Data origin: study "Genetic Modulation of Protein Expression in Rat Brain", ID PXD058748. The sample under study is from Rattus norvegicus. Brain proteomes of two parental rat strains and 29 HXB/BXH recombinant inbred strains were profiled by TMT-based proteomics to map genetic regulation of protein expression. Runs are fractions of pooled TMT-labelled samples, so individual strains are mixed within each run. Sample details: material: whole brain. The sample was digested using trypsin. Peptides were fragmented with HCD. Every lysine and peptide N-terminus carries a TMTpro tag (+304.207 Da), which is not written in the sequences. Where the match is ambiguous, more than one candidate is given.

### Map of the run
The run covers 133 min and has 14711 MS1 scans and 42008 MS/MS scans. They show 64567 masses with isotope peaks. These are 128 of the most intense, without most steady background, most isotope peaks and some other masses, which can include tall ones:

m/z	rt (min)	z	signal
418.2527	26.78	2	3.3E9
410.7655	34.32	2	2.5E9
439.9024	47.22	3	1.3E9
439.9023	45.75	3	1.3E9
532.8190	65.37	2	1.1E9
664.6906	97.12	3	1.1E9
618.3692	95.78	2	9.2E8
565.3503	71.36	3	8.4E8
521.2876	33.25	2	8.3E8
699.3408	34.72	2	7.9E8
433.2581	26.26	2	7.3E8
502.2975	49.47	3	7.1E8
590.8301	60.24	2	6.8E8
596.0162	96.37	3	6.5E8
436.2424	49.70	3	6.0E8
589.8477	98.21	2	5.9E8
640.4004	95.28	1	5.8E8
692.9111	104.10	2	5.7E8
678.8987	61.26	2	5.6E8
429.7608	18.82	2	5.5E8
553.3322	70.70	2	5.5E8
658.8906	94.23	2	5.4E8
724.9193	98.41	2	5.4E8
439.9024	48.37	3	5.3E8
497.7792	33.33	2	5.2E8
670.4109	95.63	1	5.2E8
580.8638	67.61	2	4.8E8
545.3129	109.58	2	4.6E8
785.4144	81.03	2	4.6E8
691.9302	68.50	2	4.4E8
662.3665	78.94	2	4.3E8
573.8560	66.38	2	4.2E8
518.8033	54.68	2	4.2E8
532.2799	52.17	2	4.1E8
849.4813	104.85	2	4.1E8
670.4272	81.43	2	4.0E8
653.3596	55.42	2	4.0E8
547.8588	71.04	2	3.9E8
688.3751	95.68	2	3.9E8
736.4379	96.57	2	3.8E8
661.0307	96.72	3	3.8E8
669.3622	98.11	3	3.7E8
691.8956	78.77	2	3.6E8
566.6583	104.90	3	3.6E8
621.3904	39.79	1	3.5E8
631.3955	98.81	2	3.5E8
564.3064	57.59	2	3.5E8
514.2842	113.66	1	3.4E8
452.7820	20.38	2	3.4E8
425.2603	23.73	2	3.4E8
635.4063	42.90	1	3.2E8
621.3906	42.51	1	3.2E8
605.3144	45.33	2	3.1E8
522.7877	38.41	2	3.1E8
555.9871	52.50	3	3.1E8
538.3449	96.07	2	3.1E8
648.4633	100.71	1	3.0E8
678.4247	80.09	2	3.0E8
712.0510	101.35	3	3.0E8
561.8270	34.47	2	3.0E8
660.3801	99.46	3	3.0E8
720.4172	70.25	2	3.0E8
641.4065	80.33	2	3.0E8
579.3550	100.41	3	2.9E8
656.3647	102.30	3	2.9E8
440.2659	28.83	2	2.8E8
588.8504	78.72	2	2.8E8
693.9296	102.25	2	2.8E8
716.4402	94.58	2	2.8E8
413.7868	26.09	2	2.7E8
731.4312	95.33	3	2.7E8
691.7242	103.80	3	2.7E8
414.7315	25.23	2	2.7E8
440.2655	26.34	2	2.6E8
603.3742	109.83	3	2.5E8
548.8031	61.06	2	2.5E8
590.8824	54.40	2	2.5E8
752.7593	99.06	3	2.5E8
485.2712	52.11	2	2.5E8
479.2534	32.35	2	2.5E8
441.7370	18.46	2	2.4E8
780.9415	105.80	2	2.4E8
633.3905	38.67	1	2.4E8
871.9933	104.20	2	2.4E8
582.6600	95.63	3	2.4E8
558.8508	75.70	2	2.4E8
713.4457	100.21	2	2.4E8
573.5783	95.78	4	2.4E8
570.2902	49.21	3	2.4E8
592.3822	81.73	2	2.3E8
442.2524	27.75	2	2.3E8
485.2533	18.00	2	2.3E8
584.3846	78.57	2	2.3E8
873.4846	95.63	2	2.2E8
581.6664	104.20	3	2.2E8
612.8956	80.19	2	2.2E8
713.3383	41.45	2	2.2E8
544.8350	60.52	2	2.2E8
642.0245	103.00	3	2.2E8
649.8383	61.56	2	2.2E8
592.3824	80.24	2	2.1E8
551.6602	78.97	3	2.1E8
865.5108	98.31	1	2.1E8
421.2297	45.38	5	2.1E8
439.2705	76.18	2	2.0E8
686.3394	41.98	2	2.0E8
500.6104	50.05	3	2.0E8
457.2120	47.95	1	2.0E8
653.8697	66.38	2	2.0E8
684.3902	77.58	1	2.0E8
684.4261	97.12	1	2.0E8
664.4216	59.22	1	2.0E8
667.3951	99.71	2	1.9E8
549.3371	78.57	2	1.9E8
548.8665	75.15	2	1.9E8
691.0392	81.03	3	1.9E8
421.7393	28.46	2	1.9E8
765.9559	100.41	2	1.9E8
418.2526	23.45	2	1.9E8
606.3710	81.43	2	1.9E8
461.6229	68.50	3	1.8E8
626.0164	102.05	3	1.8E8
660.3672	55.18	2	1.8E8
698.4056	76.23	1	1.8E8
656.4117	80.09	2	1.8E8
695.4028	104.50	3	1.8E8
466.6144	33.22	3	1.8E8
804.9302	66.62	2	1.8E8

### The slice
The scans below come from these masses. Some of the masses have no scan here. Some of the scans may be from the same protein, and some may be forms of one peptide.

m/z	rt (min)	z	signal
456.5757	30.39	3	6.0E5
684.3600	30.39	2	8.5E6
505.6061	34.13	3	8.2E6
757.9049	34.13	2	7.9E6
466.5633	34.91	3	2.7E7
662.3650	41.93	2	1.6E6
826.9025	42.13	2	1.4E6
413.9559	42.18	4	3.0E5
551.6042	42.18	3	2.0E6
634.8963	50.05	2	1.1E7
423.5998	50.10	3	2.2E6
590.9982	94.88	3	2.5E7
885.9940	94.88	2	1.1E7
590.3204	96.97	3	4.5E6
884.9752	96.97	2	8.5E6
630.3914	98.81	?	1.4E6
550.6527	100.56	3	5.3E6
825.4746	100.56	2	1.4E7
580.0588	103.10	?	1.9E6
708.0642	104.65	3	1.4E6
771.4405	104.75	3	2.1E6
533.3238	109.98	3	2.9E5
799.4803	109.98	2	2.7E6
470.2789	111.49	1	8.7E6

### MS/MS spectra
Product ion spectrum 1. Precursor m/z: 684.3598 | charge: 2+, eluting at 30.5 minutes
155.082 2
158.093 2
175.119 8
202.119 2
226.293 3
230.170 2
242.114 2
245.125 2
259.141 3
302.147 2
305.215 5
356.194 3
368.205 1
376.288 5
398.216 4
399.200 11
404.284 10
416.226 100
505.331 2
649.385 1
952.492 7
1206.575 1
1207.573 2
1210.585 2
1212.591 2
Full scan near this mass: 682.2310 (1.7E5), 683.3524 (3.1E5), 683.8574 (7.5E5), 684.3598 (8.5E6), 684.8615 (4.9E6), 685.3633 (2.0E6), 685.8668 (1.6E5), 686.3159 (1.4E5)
Best match: VTGSTSDPGSR (firm)
Ion assignments:
155.082  internal-PG
158.093  y1-NH3
175.119  y1
242.114  internal-PGS
245.125  y2-NH3
302.147  y3-NH3
305.215  tag ion
376.288  a1
398.216  y4-H2O
399.200  y4-NH3
404.284  b1
416.226  y4
505.331  b2
649.385  b4
952.492  b7

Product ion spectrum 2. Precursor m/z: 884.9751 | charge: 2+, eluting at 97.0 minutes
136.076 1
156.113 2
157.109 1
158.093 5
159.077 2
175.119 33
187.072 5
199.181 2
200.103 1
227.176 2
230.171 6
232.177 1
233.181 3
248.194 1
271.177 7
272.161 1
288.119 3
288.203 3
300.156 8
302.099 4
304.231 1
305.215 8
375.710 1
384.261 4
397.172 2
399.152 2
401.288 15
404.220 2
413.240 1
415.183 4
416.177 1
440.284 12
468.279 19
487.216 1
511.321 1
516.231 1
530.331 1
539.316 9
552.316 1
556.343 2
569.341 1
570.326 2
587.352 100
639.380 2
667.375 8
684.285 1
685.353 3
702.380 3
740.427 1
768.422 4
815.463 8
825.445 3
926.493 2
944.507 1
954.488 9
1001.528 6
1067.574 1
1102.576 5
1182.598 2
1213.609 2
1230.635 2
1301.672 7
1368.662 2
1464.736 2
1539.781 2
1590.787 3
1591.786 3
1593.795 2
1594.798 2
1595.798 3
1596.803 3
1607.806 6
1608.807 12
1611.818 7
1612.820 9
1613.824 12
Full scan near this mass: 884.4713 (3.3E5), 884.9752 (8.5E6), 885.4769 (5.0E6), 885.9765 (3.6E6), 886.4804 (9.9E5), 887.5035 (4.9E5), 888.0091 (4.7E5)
Best match: YAQTGEIDGELLR (firm)
Ion assignments:
136.076  Imm-Y
157.109  y1-H2O
158.093  y1-NH3
159.077  internal-TG
175.119  y1
187.072  internal-GE
199.181  internal-LL-CO
200.103  internal-AQ
227.176  internal-LL
271.177  y2-NH3
288.119  internal-TGE
288.203  y2
300.156  internal-GEI
302.099  internal-DGE
305.215  tag ion
384.261  y3-NH3
401.288  y3
413.240  internal-GELL
415.183  internal-GEID
416.177  internal-QTGE
440.284  a1
468.279  b1
511.321  a2
530.331  y4
539.316  b2
569.341  y5-H2O
570.326  y5-NH3
587.352  y5
639.380  a3
667.375  b3
685.353  y6-NH3
702.380  y6
740.427  a4
768.422  b4
815.463  y7
825.445  b5
926.493  y8-H2O
944.507  y8
954.488  b6
1001.528  y9
1067.574  b7
1102.576  y10
1182.598  b8
1213.609  y11-NH3
1230.635  y11
1301.672  y12
1368.662  b10

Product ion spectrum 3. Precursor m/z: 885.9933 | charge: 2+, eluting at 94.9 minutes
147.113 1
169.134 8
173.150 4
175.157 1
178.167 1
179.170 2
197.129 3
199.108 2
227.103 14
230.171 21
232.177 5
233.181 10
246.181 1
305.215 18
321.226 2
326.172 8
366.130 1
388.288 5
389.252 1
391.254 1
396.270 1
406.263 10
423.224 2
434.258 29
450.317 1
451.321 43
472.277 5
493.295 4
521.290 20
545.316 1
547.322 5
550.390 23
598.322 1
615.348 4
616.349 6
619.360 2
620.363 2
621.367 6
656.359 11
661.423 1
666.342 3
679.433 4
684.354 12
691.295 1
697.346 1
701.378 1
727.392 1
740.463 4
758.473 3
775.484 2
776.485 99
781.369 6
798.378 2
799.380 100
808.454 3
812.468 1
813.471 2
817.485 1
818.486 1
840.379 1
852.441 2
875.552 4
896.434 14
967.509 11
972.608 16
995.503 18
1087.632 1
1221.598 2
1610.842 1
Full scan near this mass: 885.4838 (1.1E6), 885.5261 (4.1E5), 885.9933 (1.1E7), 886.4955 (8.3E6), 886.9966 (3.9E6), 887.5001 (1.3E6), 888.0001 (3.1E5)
Best match: ESYDPVPEVK (firm)
Ion assignments:
169.134  internal-PV-CO
197.129  internal-PV
199.108  internal-PE-CO
227.103  internal-PE
305.215  tag ion
326.172  internal-VPE
366.130  internal-SYD
406.263  a1
423.224  internal-PVPE
434.258  b1
451.321  y1
493.295  a2
521.290  b2
550.390  y2
656.359  a3
661.423  y3-H2O
666.342  b3-H2O
679.433  y3
684.354  b3
758.473  y4-H2O
776.485  y4
781.369  b4-H2O
799.380  b4
875.552  y5
896.434  b5
967.509  a6
972.608  y6
995.503  b6
1087.632  y7
1221.598  b8

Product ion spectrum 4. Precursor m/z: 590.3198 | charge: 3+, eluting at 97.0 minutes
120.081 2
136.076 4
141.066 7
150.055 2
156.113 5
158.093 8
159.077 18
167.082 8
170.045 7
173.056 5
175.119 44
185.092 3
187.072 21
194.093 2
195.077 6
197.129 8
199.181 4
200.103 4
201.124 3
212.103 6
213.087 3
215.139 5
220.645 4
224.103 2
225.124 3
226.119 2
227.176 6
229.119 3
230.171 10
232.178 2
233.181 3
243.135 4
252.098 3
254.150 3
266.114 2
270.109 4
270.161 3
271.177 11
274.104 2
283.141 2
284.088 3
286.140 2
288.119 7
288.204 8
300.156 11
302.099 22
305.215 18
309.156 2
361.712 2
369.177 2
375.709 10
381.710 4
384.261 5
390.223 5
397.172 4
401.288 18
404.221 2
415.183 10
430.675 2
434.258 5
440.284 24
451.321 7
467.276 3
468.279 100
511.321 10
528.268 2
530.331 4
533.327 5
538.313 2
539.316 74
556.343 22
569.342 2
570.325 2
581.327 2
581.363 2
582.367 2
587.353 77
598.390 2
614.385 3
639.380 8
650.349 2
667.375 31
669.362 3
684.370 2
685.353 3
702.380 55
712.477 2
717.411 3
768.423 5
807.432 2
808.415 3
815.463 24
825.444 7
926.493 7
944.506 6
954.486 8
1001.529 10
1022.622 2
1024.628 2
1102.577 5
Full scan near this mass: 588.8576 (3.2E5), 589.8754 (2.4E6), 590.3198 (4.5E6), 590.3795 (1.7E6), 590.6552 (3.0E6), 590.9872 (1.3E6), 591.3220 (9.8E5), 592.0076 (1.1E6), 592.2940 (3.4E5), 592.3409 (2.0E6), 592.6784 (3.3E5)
The same neutral mass as scan 2, in a different charge state and at about the same time. Recurring here: that scan's y3, y4, y5, y6, y7, y8, y9 and y10.
Best match: YAQTGEIDGELLR (firm)
Ion assignments:
136.076  Imm-Y
141.066  internal-TG-H2O
158.093  y1-NH3
159.077  internal-TG
173.056  internal-DG
175.119  y1
187.072  internal-GE
199.181  internal-LL-CO
200.103  internal-AQ
201.124  internal-ID-CO
215.139  internal-EI-CO
225.124  internal-EI-H2O
227.176  internal-LL
229.119  internal-ID
243.135  internal-EI
270.109  internal-TGE-H2O
271.177  y2-NH3
284.088  internal-DGE-H2O
286.140  internal-IDG
288.119  internal-TGE
288.204  y2
300.156  internal-GEI
302.099  internal-DGE
305.215  tag ion
384.261  y3-NH3
401.288  y3
415.183  internal-GEID
440.284  a1
468.279  b1
511.321  a2
530.331  y4
539.316  b2
569.342  y5-H2O
570.325  y5-NH3
587.353  y5
639.380  a3
650.349  b3-NH3
667.375  b3
684.370  y6-H2O
685.353  y6-NH3
702.380  y6
768.423  b4
807.432  b5-H2O
808.415  b5-NH3
815.463  y7
825.444  b5
926.493  y8-H2O
944.506  y8
954.486  b6
1001.529  y9
1102.577  y10

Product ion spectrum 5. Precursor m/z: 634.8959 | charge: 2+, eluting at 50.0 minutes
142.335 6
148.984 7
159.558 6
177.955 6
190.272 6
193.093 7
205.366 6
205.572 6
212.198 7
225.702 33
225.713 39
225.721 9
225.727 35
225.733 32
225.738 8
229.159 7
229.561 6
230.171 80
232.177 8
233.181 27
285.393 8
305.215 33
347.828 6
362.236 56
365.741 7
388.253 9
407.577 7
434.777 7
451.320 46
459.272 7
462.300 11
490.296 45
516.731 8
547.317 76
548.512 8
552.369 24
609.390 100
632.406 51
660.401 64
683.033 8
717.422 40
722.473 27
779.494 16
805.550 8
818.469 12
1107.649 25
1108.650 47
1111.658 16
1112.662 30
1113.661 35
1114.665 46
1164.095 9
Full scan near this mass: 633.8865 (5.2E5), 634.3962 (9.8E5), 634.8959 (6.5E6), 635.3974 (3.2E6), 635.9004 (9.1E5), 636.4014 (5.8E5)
Best match: GQGIGTK (firm)
Ion assignments:
305.215  tag ion
362.236  b1
451.320  y1
462.300  a2
490.296  b2
547.317  b3
552.369  y2
609.390  y3
632.406  a4
660.401  b4
717.422  b5
722.473  y4
779.494  y5
818.469  b6

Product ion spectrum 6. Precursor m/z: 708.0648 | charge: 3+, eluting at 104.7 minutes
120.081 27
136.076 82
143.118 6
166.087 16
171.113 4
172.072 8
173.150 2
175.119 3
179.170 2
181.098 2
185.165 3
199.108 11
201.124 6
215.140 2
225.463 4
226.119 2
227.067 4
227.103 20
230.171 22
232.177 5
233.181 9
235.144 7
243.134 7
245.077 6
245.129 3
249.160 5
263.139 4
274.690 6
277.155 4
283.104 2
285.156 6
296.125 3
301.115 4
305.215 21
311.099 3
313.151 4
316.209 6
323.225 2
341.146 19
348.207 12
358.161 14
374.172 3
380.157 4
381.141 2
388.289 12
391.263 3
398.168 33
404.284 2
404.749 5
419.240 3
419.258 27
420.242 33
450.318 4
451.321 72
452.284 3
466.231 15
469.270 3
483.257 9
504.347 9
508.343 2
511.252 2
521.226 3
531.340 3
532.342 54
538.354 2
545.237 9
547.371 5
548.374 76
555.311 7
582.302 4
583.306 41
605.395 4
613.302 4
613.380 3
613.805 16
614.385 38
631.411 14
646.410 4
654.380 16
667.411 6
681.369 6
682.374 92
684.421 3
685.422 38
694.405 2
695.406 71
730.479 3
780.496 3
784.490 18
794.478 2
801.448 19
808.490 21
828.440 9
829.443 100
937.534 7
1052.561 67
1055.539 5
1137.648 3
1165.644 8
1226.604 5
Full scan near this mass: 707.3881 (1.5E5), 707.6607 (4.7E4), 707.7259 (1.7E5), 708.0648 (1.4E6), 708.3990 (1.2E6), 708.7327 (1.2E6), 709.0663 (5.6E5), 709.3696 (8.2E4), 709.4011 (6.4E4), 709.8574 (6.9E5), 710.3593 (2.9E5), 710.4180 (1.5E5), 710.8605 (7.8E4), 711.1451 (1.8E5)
Best match: NIYLEDIYVM(+15.99)PK (firm)
Ion assignments:
136.076  Imm-Y
274.690  y2++
305.215  tag ion
316.209  y3-CH4SO++
348.207  y3++
358.161  internal-LED
391.263  a1
419.258  b1
451.321  y1
504.347  a2
521.226  internal-YLED
532.342  b2
548.374  y2
631.411  y3-CH4SO
667.411  a3
695.406  b3
730.479  y4-CH4SO
780.496  a4
794.478  y4
808.490  b4
937.534  b5
1052.561  b6
1137.648  a7
1165.644  b7

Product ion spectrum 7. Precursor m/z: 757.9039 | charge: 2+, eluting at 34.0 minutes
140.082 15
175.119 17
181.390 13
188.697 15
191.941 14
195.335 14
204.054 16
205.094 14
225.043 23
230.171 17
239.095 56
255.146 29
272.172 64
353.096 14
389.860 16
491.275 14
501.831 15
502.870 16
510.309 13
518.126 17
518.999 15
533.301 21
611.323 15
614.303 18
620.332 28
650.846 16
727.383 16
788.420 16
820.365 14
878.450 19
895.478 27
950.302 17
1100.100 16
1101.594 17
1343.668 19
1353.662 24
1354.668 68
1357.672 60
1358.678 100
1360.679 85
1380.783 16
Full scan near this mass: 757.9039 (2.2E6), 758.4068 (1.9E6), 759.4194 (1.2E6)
Best match: NGGSPALNNNPR (firm)
Ion assignments:
175.119  y1
255.146  y2-NH3
272.172  y2
533.301  b3
614.303  y5
620.332  b4
727.383  y6
788.420  b6
878.450  y8-NH3
895.478  y8

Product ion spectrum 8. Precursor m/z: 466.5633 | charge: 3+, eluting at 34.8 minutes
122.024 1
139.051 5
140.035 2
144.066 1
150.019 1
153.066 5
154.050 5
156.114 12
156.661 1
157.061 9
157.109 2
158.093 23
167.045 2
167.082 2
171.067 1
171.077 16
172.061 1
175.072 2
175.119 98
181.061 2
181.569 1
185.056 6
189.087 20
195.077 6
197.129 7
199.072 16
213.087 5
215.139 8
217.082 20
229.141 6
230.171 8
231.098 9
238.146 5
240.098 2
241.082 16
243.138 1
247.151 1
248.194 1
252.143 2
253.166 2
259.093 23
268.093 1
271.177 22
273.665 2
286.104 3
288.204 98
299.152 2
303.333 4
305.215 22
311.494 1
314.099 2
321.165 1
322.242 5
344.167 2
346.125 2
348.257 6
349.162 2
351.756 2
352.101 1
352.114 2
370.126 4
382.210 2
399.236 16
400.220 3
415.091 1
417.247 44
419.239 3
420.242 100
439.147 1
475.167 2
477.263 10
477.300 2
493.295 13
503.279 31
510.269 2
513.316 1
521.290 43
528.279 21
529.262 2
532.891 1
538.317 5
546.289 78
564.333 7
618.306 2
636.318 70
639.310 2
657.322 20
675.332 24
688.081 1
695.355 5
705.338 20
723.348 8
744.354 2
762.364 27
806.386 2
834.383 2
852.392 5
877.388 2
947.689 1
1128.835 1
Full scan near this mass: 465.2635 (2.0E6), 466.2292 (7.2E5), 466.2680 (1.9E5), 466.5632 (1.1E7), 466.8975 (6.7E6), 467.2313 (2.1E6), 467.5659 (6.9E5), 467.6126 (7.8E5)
Best match: DTDSEEEIR (firm)
Ion assignments:
157.109  y1-H2O
158.093  y1-NH3
175.119  y1
189.087  internal-TD-CO
199.072  internal-TD-H2O
217.082  internal-TD
231.098  internal-EE-CO
241.082  internal-EE-H2O
259.093  internal-EE
271.177  y2-NH3
288.204  y2
305.215  tag ion
346.125  internal-SEE
399.236  y3-H2O
400.220  y3-NH3
417.247  y3
420.242  b1
475.167  internal-SEEE
493.295  a2
503.279  b2-H2O
521.290  b2
528.279  y4-H2O
529.262  y4-NH3
546.289  y4
618.306  b3-H2O
636.318  b3
657.322  y5-H2O
675.332  y5
695.355  a4
705.338  b4-H2O
723.348  b4
744.354  y6-H2O
762.364  y6
834.383  b5-H2O
852.392  b5
877.388  y7

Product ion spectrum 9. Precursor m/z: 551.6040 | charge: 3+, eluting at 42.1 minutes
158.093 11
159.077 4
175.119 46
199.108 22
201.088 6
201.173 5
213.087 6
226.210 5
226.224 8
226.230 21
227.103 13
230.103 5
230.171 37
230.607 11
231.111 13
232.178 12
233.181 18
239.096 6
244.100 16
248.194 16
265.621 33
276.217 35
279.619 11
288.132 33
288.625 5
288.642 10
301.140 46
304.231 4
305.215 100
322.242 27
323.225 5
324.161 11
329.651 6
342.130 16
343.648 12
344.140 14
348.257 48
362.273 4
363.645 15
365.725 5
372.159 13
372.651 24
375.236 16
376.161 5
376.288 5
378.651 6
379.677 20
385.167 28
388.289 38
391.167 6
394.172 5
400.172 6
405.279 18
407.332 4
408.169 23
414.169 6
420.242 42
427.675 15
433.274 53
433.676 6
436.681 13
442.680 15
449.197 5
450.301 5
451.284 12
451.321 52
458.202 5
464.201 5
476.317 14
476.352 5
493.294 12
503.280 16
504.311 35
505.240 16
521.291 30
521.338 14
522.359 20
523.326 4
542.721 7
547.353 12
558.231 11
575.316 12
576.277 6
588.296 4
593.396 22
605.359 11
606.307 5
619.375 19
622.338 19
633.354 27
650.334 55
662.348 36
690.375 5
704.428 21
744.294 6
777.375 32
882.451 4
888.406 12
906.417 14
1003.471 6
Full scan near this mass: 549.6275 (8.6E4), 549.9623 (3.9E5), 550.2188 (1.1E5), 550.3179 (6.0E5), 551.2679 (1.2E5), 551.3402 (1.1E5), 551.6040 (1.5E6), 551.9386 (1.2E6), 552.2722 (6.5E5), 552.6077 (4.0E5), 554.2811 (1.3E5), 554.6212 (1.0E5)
Best match: DTEPEDSAETVR (firm)
Ion assignments:
158.093  y1-NH3
175.119  y1
305.215  tag ion
342.130  internal-PED
375.236  y3
420.242  b1
493.294  a2
503.280  b2-H2O
521.291  b2
575.316  y5
622.338  a3
650.334  b3
662.348  y6
777.375  y7
888.406  y8-H2O
906.417  y8
1003.471  y9

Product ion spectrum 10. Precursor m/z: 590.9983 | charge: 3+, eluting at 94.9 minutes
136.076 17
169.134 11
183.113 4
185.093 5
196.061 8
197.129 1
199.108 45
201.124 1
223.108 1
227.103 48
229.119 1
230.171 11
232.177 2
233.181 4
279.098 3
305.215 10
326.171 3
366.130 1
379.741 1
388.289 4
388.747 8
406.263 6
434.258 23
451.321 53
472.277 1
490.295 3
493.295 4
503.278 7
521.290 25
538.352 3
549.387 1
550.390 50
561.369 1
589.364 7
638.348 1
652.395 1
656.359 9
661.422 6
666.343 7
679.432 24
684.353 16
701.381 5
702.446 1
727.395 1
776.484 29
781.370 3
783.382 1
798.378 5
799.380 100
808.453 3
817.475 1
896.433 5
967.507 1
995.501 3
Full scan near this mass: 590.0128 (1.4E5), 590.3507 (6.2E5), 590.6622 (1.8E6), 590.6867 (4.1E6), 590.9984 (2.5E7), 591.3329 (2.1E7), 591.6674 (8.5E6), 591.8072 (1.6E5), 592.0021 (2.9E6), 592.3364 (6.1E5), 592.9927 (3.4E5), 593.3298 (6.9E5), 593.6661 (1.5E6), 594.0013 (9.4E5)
The same neutral mass as scan 3, at another charge and at about the same time. Recurring here: that scan's b3, b4, b5, b6, y1, y2, y3 and y4.
Best match: ESYDPVPEVK (firm)
Ion assignments:
136.076  Imm-Y
169.134  internal-PV-CO
197.129  internal-PV
199.108  internal-PE-CO
201.124  internal-EV-CO
227.103  internal-PE
229.119  internal-EV
279.098  internal-YD
305.215  tag ion
326.171  internal-VPE
366.130  internal-SYD
379.741  y4-H2O++
388.747  y4++
406.263  a1
434.258  b1
451.321  y1
493.295  a2
503.278  b2-H2O
521.290  b2
550.390  y2
656.359  a3
661.422  y3-H2O
666.343  b3-H2O
679.432  y3
684.353  b3
776.484  y4
781.370  b4-H2O
799.380  b4
896.433  b5
967.507  a6
995.501  b6

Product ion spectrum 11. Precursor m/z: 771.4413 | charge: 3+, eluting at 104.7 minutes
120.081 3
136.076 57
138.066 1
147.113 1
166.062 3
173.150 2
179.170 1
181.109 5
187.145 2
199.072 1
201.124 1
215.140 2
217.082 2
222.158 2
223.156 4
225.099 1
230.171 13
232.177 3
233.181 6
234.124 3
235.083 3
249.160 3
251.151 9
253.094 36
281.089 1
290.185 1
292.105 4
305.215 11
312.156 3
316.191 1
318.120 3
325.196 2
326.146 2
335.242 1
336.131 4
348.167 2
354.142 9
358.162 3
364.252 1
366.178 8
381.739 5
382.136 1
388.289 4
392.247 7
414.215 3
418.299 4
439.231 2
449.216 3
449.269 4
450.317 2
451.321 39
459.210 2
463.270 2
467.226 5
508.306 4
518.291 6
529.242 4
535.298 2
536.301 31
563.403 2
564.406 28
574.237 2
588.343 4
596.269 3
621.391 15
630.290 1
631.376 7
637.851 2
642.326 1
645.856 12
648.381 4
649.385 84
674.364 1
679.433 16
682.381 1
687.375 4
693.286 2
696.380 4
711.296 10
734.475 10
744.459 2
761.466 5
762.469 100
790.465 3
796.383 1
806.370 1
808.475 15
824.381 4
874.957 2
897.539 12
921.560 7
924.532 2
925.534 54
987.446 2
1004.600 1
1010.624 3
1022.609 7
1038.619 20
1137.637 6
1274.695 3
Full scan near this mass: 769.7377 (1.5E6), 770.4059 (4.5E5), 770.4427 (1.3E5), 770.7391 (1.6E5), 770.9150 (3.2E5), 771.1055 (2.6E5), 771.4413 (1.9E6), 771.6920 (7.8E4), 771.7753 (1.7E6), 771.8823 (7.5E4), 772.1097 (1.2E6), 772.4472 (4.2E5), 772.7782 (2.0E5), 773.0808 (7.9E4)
Best match: SGSLLYLHDTLEDIK (firm)
Ion assignments:
136.076  Imm-Y
187.145  internal-TL-CO
199.072  internal-DT-H2O
201.124  internal-SL
215.140  internal-TL
217.082  internal-DT
223.156  internal-LH-CO
225.099  internal-HD-CO
251.151  internal-LH
253.094  internal-HD
305.215  tag ion
336.131  internal-HDT-H2O
354.142  internal-HDT
358.162  internal-LED
364.252  a1
366.178  internal-LHD
392.247  b1
414.215  internal-YLH
449.269  b2
451.321  y1
459.210  internal-DTLE
467.226  internal-LHDT
508.306  a3
518.291  b3-H2O
529.242  internal-YLHD
536.301  b3
564.406  y2
588.343  b8++
621.391  a4
631.376  b4-H2O
637.851  y8++
645.856  b9++
649.385  b4
679.433  y3
687.375  b10-H2O++
696.380  b10++
734.475  a5
744.459  b5-H2O
762.469  b5
790.465  y4-H2O
808.475  y4
874.957  b13++
897.539  a6
921.560  y5
925.534  b6
1004.600  y6-H2O
1010.624  a7
1022.609  y6
1038.619  b7
1137.637  y7
1274.695  y8

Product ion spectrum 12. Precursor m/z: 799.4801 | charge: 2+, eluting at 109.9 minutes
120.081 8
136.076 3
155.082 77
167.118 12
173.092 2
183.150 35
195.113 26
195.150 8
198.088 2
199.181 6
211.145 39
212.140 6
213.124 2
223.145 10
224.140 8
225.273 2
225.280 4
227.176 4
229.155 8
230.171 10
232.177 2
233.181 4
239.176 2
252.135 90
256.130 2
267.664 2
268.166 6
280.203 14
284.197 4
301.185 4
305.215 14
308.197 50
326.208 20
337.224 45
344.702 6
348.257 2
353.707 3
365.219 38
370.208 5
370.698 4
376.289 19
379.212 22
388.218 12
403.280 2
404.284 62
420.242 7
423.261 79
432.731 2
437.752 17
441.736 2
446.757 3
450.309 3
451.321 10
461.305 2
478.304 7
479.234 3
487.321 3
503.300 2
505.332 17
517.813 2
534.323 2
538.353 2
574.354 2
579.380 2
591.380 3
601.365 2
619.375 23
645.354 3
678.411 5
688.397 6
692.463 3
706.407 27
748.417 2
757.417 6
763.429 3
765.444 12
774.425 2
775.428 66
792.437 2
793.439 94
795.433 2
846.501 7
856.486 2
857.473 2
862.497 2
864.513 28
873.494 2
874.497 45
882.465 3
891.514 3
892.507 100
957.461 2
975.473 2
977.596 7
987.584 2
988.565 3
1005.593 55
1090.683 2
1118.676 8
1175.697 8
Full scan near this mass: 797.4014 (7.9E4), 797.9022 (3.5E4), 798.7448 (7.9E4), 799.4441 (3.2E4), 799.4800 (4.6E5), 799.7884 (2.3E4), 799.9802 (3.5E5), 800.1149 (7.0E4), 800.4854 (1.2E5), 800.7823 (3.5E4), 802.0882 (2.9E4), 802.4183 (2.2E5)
Best match: VTNSSVIIGPPLP (firm)
Ion assignments:
155.082  internal-GP
167.118  internal-PP-CO
195.113  internal-PP
199.181  internal-II-CO
211.145  y2-H2O
227.176  internal-II
229.155  y2
252.135  internal-GPP
268.166  internal-IGP
284.197  internal-IIG
305.215  tag ion
308.197  y3-H2O
326.208  y3
365.219  internal-IGPP
376.289  a1
404.284  b1
423.261  y4
487.321  b2-H2O
505.332  b2
591.380  a3
601.365  b3-H2O
619.375  b3
678.411  a4
688.397  b4-H2O
706.407  b4
765.444  a5
775.428  b5-H2O
793.439  b5
864.513  a6
874.497  b6-H2O
892.507  b6
977.596  a7
987.584  b7-H2O
988.565  b7-NH3
1005.593  b7
1090.683  a8
1118.676  b8
1175.697  b9

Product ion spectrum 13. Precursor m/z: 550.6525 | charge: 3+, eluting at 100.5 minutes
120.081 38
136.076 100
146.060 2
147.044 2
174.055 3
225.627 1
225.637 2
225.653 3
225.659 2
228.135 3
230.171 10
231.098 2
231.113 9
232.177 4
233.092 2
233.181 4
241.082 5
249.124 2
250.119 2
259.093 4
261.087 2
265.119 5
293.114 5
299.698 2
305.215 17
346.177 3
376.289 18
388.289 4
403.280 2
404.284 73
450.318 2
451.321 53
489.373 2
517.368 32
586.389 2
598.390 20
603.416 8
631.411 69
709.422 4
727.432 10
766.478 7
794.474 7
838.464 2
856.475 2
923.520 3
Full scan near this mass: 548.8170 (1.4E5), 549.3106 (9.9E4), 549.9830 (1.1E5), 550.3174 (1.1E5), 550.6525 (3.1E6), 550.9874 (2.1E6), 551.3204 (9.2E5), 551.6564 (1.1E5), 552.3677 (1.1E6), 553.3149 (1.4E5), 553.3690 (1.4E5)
Best match: VINYEEFK (firm)
Ion assignments:
120.081  Imm-F
136.076  Imm-Y
228.135  internal-IN
231.098  internal-EE-CO
241.082  internal-EE-H2O
259.093  internal-EE
265.119  internal-YE-CO
293.114  internal-YE
299.698  y2++
305.215  tag ion
376.289  a1
404.284  b1
451.321  y1
489.373  a2
517.368  b2
598.390  y2
603.416  a3
631.411  b3
709.422  y3-H2O
727.432  y3
766.478  a4
794.474  b4
838.464  y4-H2O
856.475  y4
923.520  b5

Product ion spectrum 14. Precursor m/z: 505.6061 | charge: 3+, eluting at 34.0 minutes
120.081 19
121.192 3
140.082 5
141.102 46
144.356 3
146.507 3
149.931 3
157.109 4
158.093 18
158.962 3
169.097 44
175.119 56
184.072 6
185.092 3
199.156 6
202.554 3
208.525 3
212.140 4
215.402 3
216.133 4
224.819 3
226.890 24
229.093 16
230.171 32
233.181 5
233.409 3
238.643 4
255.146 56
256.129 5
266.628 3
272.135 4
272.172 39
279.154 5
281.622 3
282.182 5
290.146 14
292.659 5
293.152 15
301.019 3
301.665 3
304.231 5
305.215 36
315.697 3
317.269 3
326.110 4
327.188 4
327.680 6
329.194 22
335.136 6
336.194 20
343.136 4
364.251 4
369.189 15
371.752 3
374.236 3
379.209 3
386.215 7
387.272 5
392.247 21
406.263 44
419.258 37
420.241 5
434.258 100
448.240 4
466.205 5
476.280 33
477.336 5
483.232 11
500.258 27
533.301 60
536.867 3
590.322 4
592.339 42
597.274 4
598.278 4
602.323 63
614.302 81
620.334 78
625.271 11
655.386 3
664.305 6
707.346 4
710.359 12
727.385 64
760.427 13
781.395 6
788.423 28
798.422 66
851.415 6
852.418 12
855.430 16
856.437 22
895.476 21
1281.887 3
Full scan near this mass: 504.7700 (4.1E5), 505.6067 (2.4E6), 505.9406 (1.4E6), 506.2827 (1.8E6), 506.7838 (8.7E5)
Same neutral mass as scan 7, at another charge and at about the same time. Shared peaks include that scan's b3, b4, b6, y1, y2, y5, y6 and y8.
Best match: NGGSPALNNNPR (firm)
Ion assignments:
141.102  internal-PA-CO
157.109  y1-H2O
158.093  y1-NH3
169.097  internal-PA
175.119  y1
185.092  internal-SP
229.093  internal-NN
255.146  y2-NH3
256.129  internal-SPA
272.172  y2
282.182  internal-PAL
305.215  tag ion
343.136  internal-NNN
369.189  y3-NH3
386.215  y3
419.258  b1
448.240  y8++
476.280  b2
483.232  y4-NH3
500.258  y4
533.301  b3
592.339  a4
597.274  y5-NH3
602.323  b4-H2O
614.302  y5
620.334  b4
710.359  y6-NH3
727.385  y6
760.427  a6
781.395  y7-NH3
788.423  b6
798.422  y7
895.476  y8

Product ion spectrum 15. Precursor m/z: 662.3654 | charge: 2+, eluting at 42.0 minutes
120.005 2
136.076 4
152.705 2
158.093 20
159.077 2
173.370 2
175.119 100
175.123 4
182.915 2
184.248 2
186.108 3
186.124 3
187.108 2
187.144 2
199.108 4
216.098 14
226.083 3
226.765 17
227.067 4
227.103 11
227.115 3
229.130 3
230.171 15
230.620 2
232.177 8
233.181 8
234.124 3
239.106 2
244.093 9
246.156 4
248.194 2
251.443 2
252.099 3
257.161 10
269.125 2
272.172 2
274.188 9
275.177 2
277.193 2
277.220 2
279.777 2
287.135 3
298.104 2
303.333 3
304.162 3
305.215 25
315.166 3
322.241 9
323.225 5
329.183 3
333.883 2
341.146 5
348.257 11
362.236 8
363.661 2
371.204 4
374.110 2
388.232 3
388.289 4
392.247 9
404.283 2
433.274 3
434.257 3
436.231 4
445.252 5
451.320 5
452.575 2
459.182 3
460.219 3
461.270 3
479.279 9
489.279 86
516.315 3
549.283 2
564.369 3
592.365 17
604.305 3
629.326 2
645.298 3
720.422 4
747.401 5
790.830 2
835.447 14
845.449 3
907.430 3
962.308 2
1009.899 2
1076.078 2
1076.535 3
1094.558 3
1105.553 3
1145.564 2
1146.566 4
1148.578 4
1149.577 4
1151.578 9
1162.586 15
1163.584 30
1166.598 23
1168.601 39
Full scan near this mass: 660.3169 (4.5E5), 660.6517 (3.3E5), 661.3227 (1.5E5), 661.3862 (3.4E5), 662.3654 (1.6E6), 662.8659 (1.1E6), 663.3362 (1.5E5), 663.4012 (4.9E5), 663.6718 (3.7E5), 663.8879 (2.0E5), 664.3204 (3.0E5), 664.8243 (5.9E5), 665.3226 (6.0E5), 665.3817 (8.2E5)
Best match: SSLQDTNVR (firm)
Ion assignments:
158.093  y1-NH3
175.119  y1
257.161  y2-NH3
274.188  y2
305.215  tag ion
315.166  internal-TNV
329.183  internal-SLQ
371.204  y3-NH3
388.232  y3
392.247  b1
459.182  internal-QDTN
461.270  b2-H2O
479.279  b2
489.279  y4
564.369  a3
592.365  b3
604.305  y5
720.422  b4
835.447  b5
845.449  y7

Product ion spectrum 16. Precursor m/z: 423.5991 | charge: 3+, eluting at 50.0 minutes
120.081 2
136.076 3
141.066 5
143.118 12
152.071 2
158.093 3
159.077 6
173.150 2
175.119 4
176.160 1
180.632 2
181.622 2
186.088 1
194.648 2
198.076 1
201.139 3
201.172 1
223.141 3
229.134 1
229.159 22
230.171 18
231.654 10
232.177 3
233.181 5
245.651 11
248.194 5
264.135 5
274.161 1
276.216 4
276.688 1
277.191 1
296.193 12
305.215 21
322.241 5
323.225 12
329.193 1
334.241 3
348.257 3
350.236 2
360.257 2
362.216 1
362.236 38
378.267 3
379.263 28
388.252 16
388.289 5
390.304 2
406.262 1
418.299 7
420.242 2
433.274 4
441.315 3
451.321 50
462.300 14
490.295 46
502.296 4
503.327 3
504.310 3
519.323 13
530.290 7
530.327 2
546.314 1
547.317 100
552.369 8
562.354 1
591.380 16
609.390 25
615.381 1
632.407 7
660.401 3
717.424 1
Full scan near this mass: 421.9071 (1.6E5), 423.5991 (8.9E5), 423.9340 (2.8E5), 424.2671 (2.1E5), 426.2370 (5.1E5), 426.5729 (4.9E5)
Same neutral mass as scan 5, at another charge and at about the same time. Shared peaks include that scan's b1, b2, b3, b4, b5, y1, y2 and y3.
Best match: GQGIGTK (firm)
Ion assignments:
141.066  internal-GT-H2O
158.093  internal-QG-CO
159.077  internal-GT
186.088  internal-QG
276.688  y2++
296.193  y3-H2O++
305.215  tag ion
334.241  a1
362.236  b1
451.321  y1
462.300  a2
490.295  b2
519.323  a3
530.290  b3-NH3
547.317  b3
552.369  y2
591.380  y3-H2O
609.390  y3
632.407  a4
660.401  b4
717.424  b5

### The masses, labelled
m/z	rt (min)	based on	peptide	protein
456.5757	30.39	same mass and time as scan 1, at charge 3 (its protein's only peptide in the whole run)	VTGSTSDPGSR	Cyld (rests on one peptide)
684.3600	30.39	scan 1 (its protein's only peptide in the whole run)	VTGSTSDPGSR	Cyld (rests on one peptide)
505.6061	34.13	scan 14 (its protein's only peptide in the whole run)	NGGSPALNNNPR	Plpp3 (rests on one peptide)
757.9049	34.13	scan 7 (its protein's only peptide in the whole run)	NGGSPALNNNPR	Plpp3 (rests on one peptide)
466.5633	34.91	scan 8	DTDSEEEIR	Calm1 (or a close relative)
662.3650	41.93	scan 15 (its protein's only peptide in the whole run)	SSLQDTNVR	Epb41l4b (rests on one peptide)
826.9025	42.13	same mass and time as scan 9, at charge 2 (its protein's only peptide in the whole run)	DTEPEDSAETVR	Cntn5 (rests on one peptide)
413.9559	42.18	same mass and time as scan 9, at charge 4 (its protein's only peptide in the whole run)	DTEPEDSAETVR	Cntn5 (rests on one peptide)
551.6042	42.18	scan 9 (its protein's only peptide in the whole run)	DTEPEDSAETVR	Cntn5 (rests on one peptide)
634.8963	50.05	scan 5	GQGIGTK	Sat2
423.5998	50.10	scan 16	GQGIGTK	Sat2
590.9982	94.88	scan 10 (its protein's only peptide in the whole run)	ESYDPVPEVK	Hsdl2 (rests on one peptide)
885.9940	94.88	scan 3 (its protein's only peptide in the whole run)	ESYDPVPEVK	Hsdl2 (rests on one peptide)
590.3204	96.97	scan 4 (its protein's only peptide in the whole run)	YAQTGEIDGELLR	Mtcl3 (rests on one peptide)
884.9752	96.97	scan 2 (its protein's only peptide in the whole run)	YAQTGEIDGELLR	Mtcl3 (rests on one peptide)
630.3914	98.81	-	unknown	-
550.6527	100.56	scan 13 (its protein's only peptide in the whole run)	VINYEEFK	Tppp3 (rests on one peptide)
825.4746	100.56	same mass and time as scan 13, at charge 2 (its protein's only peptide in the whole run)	VINYEEFK	Tppp3 (rests on one peptide)
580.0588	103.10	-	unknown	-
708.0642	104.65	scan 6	NIYLEDIYVM(+15.99)PK	Sat2
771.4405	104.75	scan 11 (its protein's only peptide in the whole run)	SGSLLYLHDTLEDIK	Vcpip1 (rests on one peptide)
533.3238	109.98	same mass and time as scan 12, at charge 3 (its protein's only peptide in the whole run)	VTNSSVIIGPPLP	Fbxo44 (rests on one peptide)
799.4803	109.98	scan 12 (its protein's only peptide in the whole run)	VTNSSVIIGPPLP	Fbxo44 (rests on one peptide)
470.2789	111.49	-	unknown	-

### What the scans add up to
- Scans 5, 6 and 16: 2 peptides of Spermidine/spermine N1-acetyltransferase family member 2 (Sat2, A0A0G2K1J8). These scans cover residues 172-183 and 186-192 of its 254 residues.